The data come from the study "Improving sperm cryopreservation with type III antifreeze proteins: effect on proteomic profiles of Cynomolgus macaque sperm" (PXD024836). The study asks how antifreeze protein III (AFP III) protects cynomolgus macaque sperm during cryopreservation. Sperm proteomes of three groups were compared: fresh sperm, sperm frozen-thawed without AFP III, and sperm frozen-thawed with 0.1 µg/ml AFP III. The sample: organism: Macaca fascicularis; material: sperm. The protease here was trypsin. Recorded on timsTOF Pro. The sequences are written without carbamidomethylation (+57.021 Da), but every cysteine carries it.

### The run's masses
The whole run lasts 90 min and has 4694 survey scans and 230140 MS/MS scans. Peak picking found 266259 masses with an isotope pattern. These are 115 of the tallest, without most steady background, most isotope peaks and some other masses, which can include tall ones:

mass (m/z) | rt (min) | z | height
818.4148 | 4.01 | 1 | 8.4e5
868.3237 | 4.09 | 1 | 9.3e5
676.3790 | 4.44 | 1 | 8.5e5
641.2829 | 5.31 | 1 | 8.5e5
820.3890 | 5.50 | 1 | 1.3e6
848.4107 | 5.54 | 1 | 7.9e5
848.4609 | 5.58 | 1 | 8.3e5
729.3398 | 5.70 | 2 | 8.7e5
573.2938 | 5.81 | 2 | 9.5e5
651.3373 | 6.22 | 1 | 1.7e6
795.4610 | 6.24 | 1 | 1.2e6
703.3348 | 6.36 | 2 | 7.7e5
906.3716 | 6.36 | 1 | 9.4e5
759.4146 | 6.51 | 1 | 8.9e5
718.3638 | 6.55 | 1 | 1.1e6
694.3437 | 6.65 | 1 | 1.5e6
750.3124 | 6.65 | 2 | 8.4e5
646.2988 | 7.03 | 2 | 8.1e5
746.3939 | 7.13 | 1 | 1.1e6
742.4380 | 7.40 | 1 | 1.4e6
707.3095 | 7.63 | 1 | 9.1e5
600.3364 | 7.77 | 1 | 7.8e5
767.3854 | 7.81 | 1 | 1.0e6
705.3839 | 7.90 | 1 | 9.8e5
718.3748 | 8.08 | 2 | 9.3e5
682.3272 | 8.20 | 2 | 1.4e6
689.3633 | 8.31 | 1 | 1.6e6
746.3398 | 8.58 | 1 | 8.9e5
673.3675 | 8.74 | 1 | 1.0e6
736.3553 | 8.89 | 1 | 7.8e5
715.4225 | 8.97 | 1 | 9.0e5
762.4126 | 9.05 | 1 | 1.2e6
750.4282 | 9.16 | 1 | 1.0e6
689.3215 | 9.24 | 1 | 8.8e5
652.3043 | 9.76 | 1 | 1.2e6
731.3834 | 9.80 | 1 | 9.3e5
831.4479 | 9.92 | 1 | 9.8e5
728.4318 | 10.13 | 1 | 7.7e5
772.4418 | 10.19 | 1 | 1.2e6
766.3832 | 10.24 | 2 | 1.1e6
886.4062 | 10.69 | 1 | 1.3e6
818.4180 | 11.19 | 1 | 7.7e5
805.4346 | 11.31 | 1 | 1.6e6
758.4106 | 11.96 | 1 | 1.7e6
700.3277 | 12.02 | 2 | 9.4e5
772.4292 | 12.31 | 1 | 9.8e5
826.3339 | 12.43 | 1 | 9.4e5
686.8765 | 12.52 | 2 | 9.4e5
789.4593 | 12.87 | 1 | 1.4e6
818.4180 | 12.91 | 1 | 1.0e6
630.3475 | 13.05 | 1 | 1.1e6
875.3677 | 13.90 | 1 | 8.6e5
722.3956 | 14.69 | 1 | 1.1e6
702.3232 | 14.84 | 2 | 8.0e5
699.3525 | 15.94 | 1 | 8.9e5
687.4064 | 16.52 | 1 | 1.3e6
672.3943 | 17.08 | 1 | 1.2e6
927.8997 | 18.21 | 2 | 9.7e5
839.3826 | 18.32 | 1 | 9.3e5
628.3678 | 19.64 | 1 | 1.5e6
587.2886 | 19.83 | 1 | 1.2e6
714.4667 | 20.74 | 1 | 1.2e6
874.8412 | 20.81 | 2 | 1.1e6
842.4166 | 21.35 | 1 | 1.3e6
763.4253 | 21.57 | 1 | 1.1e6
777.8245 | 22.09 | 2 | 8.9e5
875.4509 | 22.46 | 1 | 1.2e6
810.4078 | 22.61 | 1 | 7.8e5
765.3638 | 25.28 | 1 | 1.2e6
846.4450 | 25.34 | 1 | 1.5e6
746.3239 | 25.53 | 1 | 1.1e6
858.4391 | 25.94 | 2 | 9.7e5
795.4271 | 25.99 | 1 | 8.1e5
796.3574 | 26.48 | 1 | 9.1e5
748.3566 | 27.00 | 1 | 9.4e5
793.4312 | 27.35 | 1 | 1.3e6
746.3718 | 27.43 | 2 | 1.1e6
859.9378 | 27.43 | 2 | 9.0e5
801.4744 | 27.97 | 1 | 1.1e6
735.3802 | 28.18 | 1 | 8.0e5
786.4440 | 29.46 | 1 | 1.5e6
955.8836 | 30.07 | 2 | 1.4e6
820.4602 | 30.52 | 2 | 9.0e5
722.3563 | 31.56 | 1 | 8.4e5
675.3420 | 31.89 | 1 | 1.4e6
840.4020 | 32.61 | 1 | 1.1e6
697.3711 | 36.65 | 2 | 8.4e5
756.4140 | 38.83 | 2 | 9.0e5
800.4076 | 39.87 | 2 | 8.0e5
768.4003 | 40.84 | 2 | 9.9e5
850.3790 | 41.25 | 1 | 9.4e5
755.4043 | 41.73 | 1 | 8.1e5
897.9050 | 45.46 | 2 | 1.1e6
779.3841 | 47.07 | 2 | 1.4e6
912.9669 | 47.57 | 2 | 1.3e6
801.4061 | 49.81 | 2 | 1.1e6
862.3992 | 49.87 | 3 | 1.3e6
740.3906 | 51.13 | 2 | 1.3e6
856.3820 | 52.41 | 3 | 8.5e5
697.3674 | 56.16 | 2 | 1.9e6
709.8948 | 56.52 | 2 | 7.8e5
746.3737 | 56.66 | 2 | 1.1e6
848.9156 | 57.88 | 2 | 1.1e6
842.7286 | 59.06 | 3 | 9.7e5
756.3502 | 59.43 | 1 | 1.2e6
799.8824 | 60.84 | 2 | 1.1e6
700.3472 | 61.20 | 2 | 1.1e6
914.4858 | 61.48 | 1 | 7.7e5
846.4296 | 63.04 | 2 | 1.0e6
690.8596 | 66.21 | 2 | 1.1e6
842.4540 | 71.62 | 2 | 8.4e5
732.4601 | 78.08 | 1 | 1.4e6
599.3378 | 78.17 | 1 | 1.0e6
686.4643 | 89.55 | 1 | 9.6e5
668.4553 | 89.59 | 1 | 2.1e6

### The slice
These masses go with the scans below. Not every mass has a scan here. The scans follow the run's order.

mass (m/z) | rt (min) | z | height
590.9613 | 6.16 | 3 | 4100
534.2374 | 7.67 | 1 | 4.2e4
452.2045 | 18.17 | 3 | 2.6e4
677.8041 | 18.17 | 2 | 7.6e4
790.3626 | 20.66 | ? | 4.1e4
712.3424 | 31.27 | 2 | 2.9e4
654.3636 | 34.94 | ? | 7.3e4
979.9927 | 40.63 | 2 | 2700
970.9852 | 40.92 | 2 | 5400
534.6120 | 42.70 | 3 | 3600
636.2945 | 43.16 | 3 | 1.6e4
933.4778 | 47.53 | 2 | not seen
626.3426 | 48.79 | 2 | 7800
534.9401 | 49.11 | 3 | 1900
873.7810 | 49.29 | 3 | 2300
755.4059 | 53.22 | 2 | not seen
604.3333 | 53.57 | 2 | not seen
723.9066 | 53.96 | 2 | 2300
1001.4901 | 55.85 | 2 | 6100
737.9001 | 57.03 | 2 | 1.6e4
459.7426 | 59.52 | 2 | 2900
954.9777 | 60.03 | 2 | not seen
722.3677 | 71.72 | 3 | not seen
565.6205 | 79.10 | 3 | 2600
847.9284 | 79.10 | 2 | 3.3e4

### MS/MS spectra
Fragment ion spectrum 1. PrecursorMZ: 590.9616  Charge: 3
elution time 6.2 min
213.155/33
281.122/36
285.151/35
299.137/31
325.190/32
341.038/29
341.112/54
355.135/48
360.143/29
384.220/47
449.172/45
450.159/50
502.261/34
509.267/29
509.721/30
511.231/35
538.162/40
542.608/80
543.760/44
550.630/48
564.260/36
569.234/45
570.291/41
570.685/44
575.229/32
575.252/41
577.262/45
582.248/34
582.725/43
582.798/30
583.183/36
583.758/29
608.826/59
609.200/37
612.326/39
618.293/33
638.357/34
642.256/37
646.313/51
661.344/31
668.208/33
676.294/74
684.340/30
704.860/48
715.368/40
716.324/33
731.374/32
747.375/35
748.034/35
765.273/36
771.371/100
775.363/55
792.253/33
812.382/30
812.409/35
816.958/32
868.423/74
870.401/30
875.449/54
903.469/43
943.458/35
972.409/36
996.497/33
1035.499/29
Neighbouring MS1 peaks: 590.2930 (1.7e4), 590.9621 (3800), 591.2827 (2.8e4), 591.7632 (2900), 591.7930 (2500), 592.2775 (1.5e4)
Rank 1: [Acetyl]-SHPSPQVKPSNPSNPR [strong, 90%]
Interpreted peaks: 570.291 (y5), 612.326 (y11^2), 676.294 (b6), 684.340 (y6), 747.375 (a7), 771.371 (y7), 775.363 (b7), 812.409 (y15-H2O^2), 868.423 (y8), 903.469 (b8)

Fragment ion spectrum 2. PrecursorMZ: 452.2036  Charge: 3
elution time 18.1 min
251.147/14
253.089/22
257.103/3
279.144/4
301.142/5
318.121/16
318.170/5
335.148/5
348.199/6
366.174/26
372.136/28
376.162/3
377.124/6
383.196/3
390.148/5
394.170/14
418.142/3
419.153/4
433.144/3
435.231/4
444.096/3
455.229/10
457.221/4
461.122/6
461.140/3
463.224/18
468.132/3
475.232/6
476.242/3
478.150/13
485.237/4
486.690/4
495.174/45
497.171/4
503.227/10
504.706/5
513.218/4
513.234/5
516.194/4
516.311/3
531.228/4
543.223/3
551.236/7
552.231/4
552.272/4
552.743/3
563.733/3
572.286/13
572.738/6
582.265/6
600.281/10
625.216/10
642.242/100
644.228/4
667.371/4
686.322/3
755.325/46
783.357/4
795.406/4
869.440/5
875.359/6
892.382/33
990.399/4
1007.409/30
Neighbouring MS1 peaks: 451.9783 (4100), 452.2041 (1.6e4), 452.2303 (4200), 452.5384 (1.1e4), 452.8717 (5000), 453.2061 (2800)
Rank 1: PIHDHIFCCR [very strong, 99%]
Interpreted peaks: 251.147 (IH internal), 253.089 (HD internal), 318.121 (y2-NH3), 335.148 (y2), 348.199 (b3), 366.174 (IHD internal), 390.148 (HDH internal), 435.231 (a4), 463.224 (b4), 468.132 (FCC internal), 478.150 (y3-NH3), 495.174 (y3), 503.227 (IHDH internal), 563.733 (y8-H2O^2), 572.286 (a5), 572.738 (y8^2), 600.281 (b5), 625.216 (y4-NH3), 642.242 (y4), 755.325 (y5), 875.359 (y6-NH3), 892.382 (y6), 1007.409 (y7)

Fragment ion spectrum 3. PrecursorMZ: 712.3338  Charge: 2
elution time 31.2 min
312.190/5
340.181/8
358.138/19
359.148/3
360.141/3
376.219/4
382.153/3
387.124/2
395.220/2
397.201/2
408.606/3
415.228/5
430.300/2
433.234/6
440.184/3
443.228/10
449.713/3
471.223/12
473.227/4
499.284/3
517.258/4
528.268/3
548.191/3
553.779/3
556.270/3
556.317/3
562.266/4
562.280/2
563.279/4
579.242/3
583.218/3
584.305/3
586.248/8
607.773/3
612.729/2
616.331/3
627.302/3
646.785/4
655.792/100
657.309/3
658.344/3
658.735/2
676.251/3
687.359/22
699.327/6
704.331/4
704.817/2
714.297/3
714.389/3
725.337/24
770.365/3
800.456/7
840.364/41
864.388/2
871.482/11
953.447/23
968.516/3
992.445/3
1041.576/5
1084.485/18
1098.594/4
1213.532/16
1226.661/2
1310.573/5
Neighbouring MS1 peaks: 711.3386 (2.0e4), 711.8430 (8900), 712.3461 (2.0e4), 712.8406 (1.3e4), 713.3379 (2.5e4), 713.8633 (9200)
Rank 1: IPEMIDYEGTQK [very strong, 99%]
Interpreted peaks: 312.190 (a3), 340.181 (b3), 358.138 (PEM internal), 376.219 (y3), 415.228 (y4-H2O), 433.234 (y4), 443.228 (a4), 471.223 (b4), 562.280 (y5), 584.305 (b5), 586.248 (PEMID internal), 646.785 (y11-H2O^2), 655.792 (y11^2), 699.327 (b6), 725.337 (y6), 840.364 (y7), 953.447 (y8), 1084.485 (y9), 1213.532 (y10), 1310.573 (y11)

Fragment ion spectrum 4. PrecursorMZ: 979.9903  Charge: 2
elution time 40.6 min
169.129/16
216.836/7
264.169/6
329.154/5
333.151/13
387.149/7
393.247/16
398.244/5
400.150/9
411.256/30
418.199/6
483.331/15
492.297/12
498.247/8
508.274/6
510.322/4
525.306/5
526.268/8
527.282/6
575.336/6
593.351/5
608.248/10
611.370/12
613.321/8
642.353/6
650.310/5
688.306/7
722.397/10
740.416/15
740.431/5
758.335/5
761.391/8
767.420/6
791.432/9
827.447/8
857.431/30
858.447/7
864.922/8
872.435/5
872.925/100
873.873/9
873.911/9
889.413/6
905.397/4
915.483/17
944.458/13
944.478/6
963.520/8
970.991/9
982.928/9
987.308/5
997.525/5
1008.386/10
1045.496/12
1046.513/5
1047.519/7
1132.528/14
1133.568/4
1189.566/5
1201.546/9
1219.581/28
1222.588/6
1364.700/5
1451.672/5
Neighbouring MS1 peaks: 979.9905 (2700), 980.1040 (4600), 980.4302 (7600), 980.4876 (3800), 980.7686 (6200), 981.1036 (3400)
Rank 1: TLPVVTESSTSPYVTSYK [very strong, 99%]
Interpreted peaks: 393.247 (b4-H2O), 411.256 (b4), 498.247 (y4), 510.322 (b5), 593.351 (b6-H2O), 611.370 (b6), 722.397 (b7-H2O), 740.416 (b7), 827.447 (b8), 857.431 (y7), 872.925 (y16^2), 944.478 (y8), 970.991 (parent-H2O^2), 997.525 (b10-H2O), 1045.496 (y9), 1132.528 (y10), 1201.546 (y11-H2O), 1219.581 (y11)

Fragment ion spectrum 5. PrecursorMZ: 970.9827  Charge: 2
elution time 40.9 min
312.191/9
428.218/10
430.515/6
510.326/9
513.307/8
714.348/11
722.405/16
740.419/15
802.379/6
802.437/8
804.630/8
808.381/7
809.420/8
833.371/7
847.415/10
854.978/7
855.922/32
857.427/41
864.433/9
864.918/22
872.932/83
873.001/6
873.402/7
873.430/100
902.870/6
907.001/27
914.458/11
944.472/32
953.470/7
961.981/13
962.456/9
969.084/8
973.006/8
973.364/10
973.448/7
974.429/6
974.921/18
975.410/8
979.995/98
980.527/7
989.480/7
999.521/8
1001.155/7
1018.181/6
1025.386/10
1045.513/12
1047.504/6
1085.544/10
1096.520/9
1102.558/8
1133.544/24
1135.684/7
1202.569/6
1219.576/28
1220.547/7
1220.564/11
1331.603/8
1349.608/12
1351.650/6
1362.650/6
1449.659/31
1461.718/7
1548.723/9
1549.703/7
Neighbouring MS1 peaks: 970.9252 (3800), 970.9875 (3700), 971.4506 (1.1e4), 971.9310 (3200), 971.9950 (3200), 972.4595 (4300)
Rank 1: T[Dehydrated]LPVVTESSTSPYVTSYK [weak, 40%]
Interpreted peaks: 722.405 (b7), 809.420 (b8), 857.427 (y7), 864.433 (y16-NH3^2), 872.932 (y16^2), 873.430 (y16^2 iso1), 944.472 (y8), 961.981 (parent-H2O^2), 1045.513 (y9), 1202.569 (y11-NH3), 1219.576 (y11), 1331.603 (y12-NH3), 1449.659 (y13), 1548.723 (y14)

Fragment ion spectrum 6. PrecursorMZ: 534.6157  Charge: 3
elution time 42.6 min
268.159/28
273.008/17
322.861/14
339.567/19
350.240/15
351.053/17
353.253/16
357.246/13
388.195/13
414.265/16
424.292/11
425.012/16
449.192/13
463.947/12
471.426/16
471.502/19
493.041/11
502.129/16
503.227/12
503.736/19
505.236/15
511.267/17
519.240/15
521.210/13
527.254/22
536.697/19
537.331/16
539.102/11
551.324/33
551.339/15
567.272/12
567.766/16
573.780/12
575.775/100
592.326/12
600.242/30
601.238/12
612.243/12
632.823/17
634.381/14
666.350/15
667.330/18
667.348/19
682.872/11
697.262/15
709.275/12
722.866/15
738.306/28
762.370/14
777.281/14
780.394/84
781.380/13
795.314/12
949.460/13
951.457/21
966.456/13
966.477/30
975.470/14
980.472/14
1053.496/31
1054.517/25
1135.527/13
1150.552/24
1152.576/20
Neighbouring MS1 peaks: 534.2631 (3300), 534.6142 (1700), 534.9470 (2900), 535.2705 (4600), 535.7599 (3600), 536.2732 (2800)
Rank 1: APLGIPSWNDHGPLK [very strong, 99%]
Interpreted peaks: 357.246 (y3), 414.265 (y4), 527.254 (y9^2), 551.324 (y5), 567.272 (y10-NH3^2), 575.775 (y10^2), 666.350 (y6), 780.394 (y7), 966.477 (y8), 1053.496 (y9), 1150.552 (y10)

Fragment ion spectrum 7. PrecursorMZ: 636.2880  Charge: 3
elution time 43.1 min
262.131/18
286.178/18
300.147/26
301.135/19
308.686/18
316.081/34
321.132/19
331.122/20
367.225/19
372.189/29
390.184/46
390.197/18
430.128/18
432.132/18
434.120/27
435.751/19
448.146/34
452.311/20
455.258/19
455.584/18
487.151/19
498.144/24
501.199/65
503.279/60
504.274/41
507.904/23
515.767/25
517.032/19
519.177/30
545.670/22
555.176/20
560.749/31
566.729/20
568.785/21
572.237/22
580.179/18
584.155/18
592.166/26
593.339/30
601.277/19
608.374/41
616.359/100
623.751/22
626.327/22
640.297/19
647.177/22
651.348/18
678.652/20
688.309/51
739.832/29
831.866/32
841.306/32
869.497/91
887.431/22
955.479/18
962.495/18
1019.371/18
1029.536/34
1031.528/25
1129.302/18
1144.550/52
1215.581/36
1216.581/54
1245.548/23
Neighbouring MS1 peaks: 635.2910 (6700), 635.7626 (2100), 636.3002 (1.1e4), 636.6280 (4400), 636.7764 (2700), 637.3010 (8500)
Rank 1: MLGETCADCGT[Dehydrated]ILLQDK [strong, 85%]
Interpreted peaks: 308.686 (y5^2), 372.189 (y3-H2O), 390.197 (y3), 448.146 (GETC internal), 503.279 (y4), 616.359 (y5), 688.309 (y12^2), 831.866 (y15^2), 869.497 (y8), 1029.536 (y9), 1144.550 (y10), 1215.581 (y11)

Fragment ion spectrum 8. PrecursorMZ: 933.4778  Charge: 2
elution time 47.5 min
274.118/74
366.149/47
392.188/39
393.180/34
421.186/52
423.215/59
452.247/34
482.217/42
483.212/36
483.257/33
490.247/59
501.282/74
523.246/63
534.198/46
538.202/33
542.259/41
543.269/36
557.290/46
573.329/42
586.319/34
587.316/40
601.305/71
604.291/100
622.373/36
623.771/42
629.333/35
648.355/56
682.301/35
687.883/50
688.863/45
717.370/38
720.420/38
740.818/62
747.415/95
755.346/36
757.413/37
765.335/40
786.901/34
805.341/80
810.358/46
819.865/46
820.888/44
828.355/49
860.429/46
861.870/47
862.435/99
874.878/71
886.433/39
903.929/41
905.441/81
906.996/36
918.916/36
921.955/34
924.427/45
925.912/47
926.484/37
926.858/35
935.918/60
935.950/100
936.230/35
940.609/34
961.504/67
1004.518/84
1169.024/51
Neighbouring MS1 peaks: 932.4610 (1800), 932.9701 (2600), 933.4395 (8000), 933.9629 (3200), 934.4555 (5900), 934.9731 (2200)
Rank 1: KVICFVDVSTLNVEDK [very strong, 99%]
Interpreted peaks: 421.186 (ICF internal), 490.247 (y4), 501.282 (b4), 601.305 (y11-NH3^2), 604.291 (y5), 648.355 (b5), 688.863 (b12^2), 717.370 (y6), 747.415 (b6), 860.429 (b15^2), 862.435 (b7), 905.441 (y8), 961.504 (b8), 1004.518 (y9)

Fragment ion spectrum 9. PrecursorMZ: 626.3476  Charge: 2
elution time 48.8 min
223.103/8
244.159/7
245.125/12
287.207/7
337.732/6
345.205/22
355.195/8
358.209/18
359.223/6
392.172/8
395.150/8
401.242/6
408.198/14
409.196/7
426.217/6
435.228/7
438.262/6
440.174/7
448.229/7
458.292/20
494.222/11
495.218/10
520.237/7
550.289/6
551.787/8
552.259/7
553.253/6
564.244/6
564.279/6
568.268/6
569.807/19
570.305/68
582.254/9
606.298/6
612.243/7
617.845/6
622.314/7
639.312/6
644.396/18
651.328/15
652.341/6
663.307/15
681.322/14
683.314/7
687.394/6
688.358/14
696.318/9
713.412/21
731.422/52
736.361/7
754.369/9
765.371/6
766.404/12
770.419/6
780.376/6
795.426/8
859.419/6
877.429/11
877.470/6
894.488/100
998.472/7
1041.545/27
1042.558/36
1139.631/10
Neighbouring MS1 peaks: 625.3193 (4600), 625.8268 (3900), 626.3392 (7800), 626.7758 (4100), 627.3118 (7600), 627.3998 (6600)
Rank 1: LPFYSSVLTPK [very strong, 99%]
Interpreted peaks: 244.159 (y2), 345.205 (y3), 358.209 (b3), 458.292 (y4), 495.218 (PFYS internal), 569.807 (y10^2), 582.254 (PFYSS internal), 617.845 (parent-NH3^2), 644.396 (y6), 681.322 (PFYSSV internal), 713.412 (y7-H2O), 731.422 (y7), 877.470 (y8-NH3), 894.488 (y8), 1041.545 (y9)

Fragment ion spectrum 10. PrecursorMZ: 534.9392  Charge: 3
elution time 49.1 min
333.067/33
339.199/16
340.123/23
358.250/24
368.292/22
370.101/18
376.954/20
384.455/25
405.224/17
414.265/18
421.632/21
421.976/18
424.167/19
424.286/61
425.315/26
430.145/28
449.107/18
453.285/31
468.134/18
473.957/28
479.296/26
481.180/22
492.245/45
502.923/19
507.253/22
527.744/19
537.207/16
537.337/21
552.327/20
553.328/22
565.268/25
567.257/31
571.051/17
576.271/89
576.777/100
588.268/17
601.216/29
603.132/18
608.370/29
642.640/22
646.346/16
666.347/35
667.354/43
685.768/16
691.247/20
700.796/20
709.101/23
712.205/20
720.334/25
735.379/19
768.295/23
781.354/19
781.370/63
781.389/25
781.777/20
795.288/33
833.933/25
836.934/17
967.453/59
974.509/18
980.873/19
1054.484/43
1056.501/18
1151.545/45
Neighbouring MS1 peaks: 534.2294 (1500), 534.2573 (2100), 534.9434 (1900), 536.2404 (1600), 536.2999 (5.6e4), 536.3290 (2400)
Compared with scan 6, this peptide measures about 0.97 Da heavier. Shared peaks include that scan's y4 and y6. Moved by the same mass, divided by the ion's charge: scan 6's y8 to 967.453, y9 to 1054.484, y9^2 to 527.744, y10 to 1151.545, y10^2 to 576.271.
Rank 1: APLGIPSWN[Deamidated]DHGPLK [very strong, 99%]
Interpreted peaks: 339.199 (b4), 414.265 (y4), 527.744 (y9^2), 567.257 (y10-H2O^2), 576.271 (y10^2), 576.777 (y10^2 iso1), 666.347 (y6), 720.334 (b14-NH3^2), 781.389 (y7), 967.453 (y8), 1054.484 (y9), 1151.545 (y10)

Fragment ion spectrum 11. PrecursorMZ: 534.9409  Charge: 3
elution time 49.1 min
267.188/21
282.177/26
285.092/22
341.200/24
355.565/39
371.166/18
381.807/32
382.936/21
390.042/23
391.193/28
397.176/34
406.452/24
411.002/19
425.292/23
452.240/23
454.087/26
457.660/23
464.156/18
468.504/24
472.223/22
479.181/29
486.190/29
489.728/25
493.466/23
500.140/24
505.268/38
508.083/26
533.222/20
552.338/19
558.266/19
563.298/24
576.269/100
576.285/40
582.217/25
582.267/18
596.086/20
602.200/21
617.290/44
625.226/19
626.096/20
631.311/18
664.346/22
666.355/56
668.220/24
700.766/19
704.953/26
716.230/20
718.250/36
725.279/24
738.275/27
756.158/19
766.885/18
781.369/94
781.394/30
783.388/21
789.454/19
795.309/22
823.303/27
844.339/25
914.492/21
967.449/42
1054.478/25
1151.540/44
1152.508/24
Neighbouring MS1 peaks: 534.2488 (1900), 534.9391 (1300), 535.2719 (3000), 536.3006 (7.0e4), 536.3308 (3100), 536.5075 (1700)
The same precursor as scan 10 and at about the same time. Recurring here: scan 10's y6, y7, y8, y9 and y10.
Rank 1: APLGIPSWN[Deamidated]DHGPLK [moderate, 80%]
Interpreted peaks: 282.177 (b3), 391.193 (y7^2), 576.285 (y10^2), 666.355 (y6), 781.394 (y7), 967.449 (y8), 1054.478 (y9), 1151.540 (y10)

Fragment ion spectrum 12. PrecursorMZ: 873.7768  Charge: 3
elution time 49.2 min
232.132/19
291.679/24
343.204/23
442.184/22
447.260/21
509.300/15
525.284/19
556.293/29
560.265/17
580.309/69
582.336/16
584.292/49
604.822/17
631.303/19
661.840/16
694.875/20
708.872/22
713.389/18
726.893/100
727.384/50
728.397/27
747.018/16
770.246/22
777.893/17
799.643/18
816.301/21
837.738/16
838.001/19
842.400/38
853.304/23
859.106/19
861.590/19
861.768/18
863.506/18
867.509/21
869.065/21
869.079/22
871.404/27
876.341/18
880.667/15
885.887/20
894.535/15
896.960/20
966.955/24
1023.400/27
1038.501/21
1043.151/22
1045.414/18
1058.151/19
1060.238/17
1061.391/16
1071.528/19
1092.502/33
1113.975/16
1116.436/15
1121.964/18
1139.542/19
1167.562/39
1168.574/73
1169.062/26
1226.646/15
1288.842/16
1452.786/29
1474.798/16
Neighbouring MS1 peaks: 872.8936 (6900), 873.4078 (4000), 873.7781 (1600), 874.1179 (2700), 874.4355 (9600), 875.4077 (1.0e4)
Rank 1: VSRPPATLASSTGNLPEVDFPGPPGR [weak, 60%]
Interpreted peaks: 343.204 (b3), 447.260 (b9^2), 525.284 (b11-H2O^2), 580.309 (y6), 584.292 (y11^2), 604.822 (b13-NH3^2), 661.840 (b14-NH3^2), 726.893 (b15^2), 727.384 (y7), 842.400 (y8), 1167.562 (y11), 1452.786 (b15)

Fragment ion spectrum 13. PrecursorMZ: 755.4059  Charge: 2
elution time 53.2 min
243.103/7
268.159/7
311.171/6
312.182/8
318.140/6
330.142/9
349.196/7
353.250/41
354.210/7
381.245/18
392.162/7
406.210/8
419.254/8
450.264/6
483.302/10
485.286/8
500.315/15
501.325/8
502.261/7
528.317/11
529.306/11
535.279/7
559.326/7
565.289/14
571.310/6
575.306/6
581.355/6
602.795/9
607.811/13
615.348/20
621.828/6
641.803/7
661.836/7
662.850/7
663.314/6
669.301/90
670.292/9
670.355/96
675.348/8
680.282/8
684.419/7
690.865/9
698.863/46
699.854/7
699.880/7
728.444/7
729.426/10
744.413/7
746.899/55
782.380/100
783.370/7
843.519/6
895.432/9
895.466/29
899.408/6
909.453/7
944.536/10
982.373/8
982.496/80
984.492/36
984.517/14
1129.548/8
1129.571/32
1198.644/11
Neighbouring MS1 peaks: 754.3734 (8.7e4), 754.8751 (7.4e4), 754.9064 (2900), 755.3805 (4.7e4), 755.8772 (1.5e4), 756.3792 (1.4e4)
Rank 1: LGPLFSLLNENHR [very strong, 99%]
Interpreted peaks: 268.159 (b3), 312.182 (y2), 353.250 (a4), 381.245 (b4), 528.317 (b5), 565.289 (y9^2), 615.348 (b6), 621.828 (y10^2), 661.836 (y11-NH3^2), 669.301 (y5), 670.355 (y11^2), 698.863 (y12^2), 728.444 (b7), 746.899 (parent-NH3^2), 782.380 (y6), 895.466 (y7), 982.496 (y8), 1129.571 (y9), 1198.644 (b11)

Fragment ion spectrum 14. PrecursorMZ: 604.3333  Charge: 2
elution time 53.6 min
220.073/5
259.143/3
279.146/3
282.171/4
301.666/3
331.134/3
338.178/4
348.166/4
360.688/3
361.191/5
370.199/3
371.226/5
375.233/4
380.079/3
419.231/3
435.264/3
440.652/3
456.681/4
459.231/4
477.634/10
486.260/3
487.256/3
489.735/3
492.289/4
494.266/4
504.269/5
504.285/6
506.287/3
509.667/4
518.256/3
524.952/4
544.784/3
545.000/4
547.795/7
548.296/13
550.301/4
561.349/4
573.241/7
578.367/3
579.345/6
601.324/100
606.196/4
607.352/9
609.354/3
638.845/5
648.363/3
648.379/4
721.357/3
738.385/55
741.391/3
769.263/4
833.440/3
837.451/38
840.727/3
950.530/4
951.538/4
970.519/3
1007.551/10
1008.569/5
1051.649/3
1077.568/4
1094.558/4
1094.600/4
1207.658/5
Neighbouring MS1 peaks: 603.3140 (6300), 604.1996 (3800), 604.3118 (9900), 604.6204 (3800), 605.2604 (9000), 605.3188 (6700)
Rank 1: LSGIVHPELSR [weak, 50%]; alternatively LSGLVHPELSR [weak, 50%]
Leucine and isoleucine cannot be told apart here.
Interpreted peaks (first sequence): 360.688 (y6-H2O^2), 361.191 (y6-NH3^2), 371.226 (b4), 375.233 (y3), 419.231 (y7^2), 486.260 (y4-H2O), 487.256 (y4-NH3), 504.285 (y4), 547.795 (y10^2), 601.324 (y5), 607.352 (b6), 721.357 (y6-NH3), 738.385 (y6), 833.440 (b8), 837.451 (y7), 950.530 (y8), 951.538 (y8 iso1), 1007.551 (y9), 1077.568 (y10-NH3), 1094.600 (y10)

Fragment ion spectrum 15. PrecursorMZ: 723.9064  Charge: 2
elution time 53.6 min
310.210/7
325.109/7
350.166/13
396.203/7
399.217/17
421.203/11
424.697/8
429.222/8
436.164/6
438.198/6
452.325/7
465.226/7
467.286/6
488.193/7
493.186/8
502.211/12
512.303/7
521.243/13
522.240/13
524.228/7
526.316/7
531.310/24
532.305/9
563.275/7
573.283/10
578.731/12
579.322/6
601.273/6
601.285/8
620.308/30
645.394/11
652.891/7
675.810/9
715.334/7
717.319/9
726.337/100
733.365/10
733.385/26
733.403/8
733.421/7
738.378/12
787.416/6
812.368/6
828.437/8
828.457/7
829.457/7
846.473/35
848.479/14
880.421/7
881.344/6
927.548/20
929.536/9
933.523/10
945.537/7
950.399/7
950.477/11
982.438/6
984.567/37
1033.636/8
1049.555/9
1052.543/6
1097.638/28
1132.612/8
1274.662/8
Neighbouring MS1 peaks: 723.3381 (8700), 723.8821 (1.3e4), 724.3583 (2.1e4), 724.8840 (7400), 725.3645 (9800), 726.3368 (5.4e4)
Rank 1: SYVLGPVSLPTSVK [strong, 85%]
Interpreted peaks: 350.166 (b3), 531.310 (y5), 927.548 (y9), 984.567 (y10), 1097.638 (y11)

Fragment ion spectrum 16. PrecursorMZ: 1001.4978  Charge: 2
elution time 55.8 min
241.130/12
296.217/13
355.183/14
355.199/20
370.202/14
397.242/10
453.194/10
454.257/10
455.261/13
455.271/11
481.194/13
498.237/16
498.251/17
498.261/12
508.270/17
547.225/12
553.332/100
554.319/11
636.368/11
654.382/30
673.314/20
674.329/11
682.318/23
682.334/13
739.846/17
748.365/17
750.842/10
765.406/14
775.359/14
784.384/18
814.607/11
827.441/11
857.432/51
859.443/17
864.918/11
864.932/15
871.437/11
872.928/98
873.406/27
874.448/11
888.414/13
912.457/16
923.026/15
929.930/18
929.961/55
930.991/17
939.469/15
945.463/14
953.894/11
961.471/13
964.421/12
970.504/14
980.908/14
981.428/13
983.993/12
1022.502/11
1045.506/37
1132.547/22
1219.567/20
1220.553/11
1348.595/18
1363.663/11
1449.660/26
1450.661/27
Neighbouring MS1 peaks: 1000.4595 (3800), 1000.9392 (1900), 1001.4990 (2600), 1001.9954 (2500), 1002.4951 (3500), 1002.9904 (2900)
Compared with scan 4, the neutral mass is about 43.01 Da heavier. The peaks in common include that scan's y4, y7, y9, y10, y11 and y16^2. Moved by the same mass: scan 4's b5 to 553.332, b6 to 654.382.
Rank 1: [Carbamyl]-TLPVVTESSTSPYVTSYK [strong, 90%]
Interpreted peaks: 355.199 (b3), 397.242 (PVVT internal), 454.257 (b4), 498.251 (y4), 553.332 (b5), 636.368 (b6-H2O), 654.382 (b6), 765.406 (b7-H2O), 857.432 (y7), 872.928 (y16^2), 939.469 (b9-H2O), 1045.506 (y9), 1132.547 (y10), 1219.567 (y11), 1348.595 (y12), 1449.660 (y13), 1450.661 (y13 iso1)

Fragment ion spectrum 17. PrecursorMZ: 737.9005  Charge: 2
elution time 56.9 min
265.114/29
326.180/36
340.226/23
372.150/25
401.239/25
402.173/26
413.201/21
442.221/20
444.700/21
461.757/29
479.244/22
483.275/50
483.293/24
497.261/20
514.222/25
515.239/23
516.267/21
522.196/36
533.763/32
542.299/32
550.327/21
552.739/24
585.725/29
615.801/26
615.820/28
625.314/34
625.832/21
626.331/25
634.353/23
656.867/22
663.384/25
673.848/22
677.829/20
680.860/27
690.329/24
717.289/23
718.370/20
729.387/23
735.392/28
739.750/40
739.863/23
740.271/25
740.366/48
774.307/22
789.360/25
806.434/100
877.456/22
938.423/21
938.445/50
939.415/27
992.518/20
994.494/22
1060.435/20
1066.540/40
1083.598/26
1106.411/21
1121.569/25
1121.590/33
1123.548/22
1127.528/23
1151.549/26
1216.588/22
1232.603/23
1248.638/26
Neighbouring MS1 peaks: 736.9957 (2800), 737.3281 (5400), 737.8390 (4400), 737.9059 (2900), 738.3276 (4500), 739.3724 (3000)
Rank 1: ILQQWATSLVGMK [strong, 90%]
Interpreted peaks: 483.293 (b4), 615.820 (y11-H2O^2), 634.353 (y6), 718.370 (y7-NH3), 729.387 (parent-NH3^2), 735.392 (y7), 806.434 (y8), 992.518 (y9), 1248.638 (y11)

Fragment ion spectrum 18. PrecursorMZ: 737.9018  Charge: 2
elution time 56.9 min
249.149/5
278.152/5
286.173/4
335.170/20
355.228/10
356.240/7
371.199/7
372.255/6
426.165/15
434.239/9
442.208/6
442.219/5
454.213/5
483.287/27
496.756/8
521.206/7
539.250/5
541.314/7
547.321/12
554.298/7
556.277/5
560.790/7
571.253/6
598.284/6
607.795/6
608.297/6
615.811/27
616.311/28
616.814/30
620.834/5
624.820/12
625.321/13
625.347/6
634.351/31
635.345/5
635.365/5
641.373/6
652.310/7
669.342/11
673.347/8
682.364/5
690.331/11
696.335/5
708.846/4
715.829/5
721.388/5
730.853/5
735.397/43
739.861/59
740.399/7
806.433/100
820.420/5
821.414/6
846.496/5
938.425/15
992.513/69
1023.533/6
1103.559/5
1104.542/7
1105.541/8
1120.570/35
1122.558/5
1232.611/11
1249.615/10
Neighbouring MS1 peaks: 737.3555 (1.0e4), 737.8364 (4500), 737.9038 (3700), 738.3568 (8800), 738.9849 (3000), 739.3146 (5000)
The same precursor as scan 17 and at about the same time. Shared peaks include scan 17's b4, y6, y7, y8 and y9.
Rank 1: ILQQWATSLVGMK [very strong, 99%]
Interpreted peaks: 278.152 (y2), 335.170 (y3), 355.228 (b3), 434.239 (y4), 483.287 (b4), 496.756 (y9^2), 547.321 (y5), 556.277 (LQQW internal), 560.790 (y10^2), 615.811 (y11-H2O^2), 616.311 (y11-NH3^2), 616.814 (y11-NH3^2 iso1), 624.820 (y11^2), 625.321 (y11^2 iso1), 634.351 (y6), 735.397 (y7), 740.399 (b6), 806.433 (y8), 992.513 (y9), 1120.570 (y10)

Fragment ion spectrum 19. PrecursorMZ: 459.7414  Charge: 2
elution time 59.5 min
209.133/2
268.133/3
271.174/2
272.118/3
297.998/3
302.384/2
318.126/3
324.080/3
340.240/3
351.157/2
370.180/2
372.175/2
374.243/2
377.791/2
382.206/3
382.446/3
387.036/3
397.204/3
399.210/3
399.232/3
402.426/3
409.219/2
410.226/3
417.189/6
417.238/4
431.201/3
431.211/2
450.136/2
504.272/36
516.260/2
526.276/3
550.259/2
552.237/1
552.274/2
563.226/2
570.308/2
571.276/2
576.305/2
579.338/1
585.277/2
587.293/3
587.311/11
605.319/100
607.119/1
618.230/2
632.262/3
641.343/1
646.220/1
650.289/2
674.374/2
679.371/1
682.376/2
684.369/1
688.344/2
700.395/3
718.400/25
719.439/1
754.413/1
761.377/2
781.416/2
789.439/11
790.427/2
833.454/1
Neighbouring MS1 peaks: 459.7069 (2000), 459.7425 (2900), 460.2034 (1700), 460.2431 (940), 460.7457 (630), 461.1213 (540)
Rank 1: EAITSELR [strong, 95%]
Interpreted peaks: 271.174 (y2-NH3), 318.126 (TSE internal), 397.204 (b4-H2O), 399.232 (y3-H2O), 417.238 (y3), 431.211 (ITSE internal), 504.272 (y4), 587.311 (y5-H2O), 605.319 (y5), 700.395 (y6-H2O), 718.400 (y6), 789.439 (y7)

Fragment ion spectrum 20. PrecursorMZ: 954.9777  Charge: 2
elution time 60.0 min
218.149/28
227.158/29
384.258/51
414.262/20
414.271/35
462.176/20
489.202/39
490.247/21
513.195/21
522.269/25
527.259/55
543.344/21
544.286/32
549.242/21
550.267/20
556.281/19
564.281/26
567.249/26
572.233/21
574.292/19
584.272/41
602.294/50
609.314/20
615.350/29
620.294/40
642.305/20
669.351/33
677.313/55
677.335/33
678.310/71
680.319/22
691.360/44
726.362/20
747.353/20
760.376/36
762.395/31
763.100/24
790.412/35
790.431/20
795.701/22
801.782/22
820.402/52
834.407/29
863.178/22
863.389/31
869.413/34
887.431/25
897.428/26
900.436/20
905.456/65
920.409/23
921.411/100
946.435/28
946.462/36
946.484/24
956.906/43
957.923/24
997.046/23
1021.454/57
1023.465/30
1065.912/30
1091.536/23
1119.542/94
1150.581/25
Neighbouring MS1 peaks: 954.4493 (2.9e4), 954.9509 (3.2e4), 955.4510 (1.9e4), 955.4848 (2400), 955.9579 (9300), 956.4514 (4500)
Rank 1: K[Carbamyl]VICFVDVSTLNVEDK [weak, 40%]
Interpreted peaks: 384.258 (b3), 490.247 (y4), 527.259 (b4-NH3), 544.286 (b4), 691.360 (b5), 790.431 (b6), 887.431 (b7-H2O), 905.456 (b7), 946.484 (parent-NH3^2), 1091.536 (b9), 1119.542 (y10)

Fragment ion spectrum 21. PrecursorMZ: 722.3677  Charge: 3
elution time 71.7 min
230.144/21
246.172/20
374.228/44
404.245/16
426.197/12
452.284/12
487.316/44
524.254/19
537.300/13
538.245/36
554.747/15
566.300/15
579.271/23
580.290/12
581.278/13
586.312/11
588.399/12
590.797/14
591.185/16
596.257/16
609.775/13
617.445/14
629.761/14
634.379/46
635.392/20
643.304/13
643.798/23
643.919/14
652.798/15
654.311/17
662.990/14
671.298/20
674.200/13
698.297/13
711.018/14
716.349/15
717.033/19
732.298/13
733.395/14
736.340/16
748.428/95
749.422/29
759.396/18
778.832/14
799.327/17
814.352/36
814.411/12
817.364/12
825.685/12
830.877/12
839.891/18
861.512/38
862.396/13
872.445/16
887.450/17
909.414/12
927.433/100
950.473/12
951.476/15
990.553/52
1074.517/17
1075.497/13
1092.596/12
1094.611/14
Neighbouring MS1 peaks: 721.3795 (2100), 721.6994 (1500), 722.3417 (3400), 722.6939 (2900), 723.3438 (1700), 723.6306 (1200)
Rank 1: TKEPEDNLFTELNFLQVK [strong, 90%]
Interpreted peaks: 487.316 (y4), 537.300 (y9-H2O^2), 579.271 (b10-H2O^2), 634.379 (y5), 643.798 (b11-H2O^2), 652.798 (b11^2), 733.395 (y12^2), 748.428 (y6), 814.352 (b7), 839.891 (b14^2), 861.512 (y7), 909.414 (b8-H2O), 927.433 (b8), 990.553 (y8)

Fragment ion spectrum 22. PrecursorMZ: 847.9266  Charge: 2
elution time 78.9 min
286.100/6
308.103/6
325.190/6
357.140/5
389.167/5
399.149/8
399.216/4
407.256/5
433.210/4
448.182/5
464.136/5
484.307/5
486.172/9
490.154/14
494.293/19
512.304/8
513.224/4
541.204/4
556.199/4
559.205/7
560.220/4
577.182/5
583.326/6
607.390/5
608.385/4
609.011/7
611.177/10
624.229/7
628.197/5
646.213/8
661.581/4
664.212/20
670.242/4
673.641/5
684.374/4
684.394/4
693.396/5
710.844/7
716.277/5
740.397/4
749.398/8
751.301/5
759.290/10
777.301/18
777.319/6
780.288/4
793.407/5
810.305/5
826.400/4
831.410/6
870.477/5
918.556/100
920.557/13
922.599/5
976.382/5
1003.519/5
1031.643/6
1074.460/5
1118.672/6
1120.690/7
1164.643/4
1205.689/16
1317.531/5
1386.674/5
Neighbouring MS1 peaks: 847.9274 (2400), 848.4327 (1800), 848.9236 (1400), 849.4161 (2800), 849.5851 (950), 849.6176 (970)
Rank 1: AEECSSIPTLLSLFK [strong, 90%]
Interpreted peaks: 407.256 (y3), 448.182 (CSSI internal), 490.154 (b4), 494.293 (y4), 512.304 (PTLLS internal), 577.182 (b5), 646.213 (b6-H2O), 664.212 (b6), 759.290 (b7-H2O), 777.301 (b7), 918.556 (y8), 1031.643 (y9), 1118.672 (y10), 1205.689 (y11)

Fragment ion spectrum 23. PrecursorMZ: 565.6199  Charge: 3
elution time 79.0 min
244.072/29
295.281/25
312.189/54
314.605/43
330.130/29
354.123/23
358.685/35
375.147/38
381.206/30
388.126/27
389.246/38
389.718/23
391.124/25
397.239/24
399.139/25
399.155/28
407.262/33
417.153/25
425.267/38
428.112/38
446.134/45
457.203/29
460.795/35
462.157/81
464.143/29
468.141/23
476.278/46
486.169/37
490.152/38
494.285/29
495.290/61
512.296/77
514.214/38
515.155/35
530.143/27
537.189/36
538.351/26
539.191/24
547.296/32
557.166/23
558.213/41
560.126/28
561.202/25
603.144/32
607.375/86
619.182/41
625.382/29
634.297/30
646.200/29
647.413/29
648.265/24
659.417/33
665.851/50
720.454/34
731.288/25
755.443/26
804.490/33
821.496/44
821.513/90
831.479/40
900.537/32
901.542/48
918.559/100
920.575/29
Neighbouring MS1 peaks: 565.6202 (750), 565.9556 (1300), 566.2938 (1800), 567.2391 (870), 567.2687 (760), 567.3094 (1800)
The same neutral mass as scan 22, in a different charge state and at about the same time. The peaks in common include scan 22's b4, y3, y4 and y8.
Rank 1: AEECSSIPTLLSLFK [very strong, 99%]
Interpreted peaks: 312.189 (IPT internal), 330.130 (b3), 407.262 (y3), 464.143 (ECSS internal), 476.278 (y4-H2O), 490.152 (b4), 494.285 (y4), 607.375 (y5), 646.200 (b6-H2O), 720.454 (y6), 804.490 (y7-NH3), 821.513 (y7), 900.537 (y8-H2O), 901.542 (y8-NH3), 918.559 (y8)

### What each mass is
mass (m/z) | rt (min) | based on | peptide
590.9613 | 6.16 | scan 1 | [Acetyl]-SHPSPQVKPSNPSNPR
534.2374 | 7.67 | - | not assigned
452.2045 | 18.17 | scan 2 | PIHDHIFCCR
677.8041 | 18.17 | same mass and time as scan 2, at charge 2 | PIHDHIFCCR
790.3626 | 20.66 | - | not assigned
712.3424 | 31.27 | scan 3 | IPEMIDYEGTQK
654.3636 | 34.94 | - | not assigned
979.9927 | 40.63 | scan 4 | TLPVVTESSTSPYVTSYK
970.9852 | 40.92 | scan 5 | T[Dehydrated]LPVVTESSTSPYVTSYK (only a guess)
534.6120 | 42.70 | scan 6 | APLGIPSWNDHGPLK
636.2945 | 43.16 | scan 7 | MLGETCADCGT[Dehydrated]ILLQDK
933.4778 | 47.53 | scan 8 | KVICFVDVSTLNVEDK
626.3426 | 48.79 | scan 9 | LPFYSSVLTPK
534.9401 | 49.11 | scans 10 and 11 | APLGIPSWN[Deamidated]DHGPLK
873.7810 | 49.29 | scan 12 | VSRPPATLASSTGNLPEVDFPGPPGR (uncertain)
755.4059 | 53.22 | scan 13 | LGPLFSLLNENHR
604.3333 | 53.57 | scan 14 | LSGIVHPELSR (I or L uncertain)
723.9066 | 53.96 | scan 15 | SYVLGPVSLPTSVK
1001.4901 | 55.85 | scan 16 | [Carbamyl]-TLPVVTESSTSPYVTSYK
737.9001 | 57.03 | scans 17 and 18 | ILQQWATSLVGMK
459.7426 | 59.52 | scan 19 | EAITSELR
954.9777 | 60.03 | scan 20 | K[Carbamyl]VICFVDVSTLNVEDK (only a guess)
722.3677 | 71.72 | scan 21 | TKEPEDNLFTELNFLQVK
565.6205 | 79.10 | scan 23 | AEECSSIPTLLSLFK
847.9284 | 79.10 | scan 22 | AEECSSIPTLLSLFK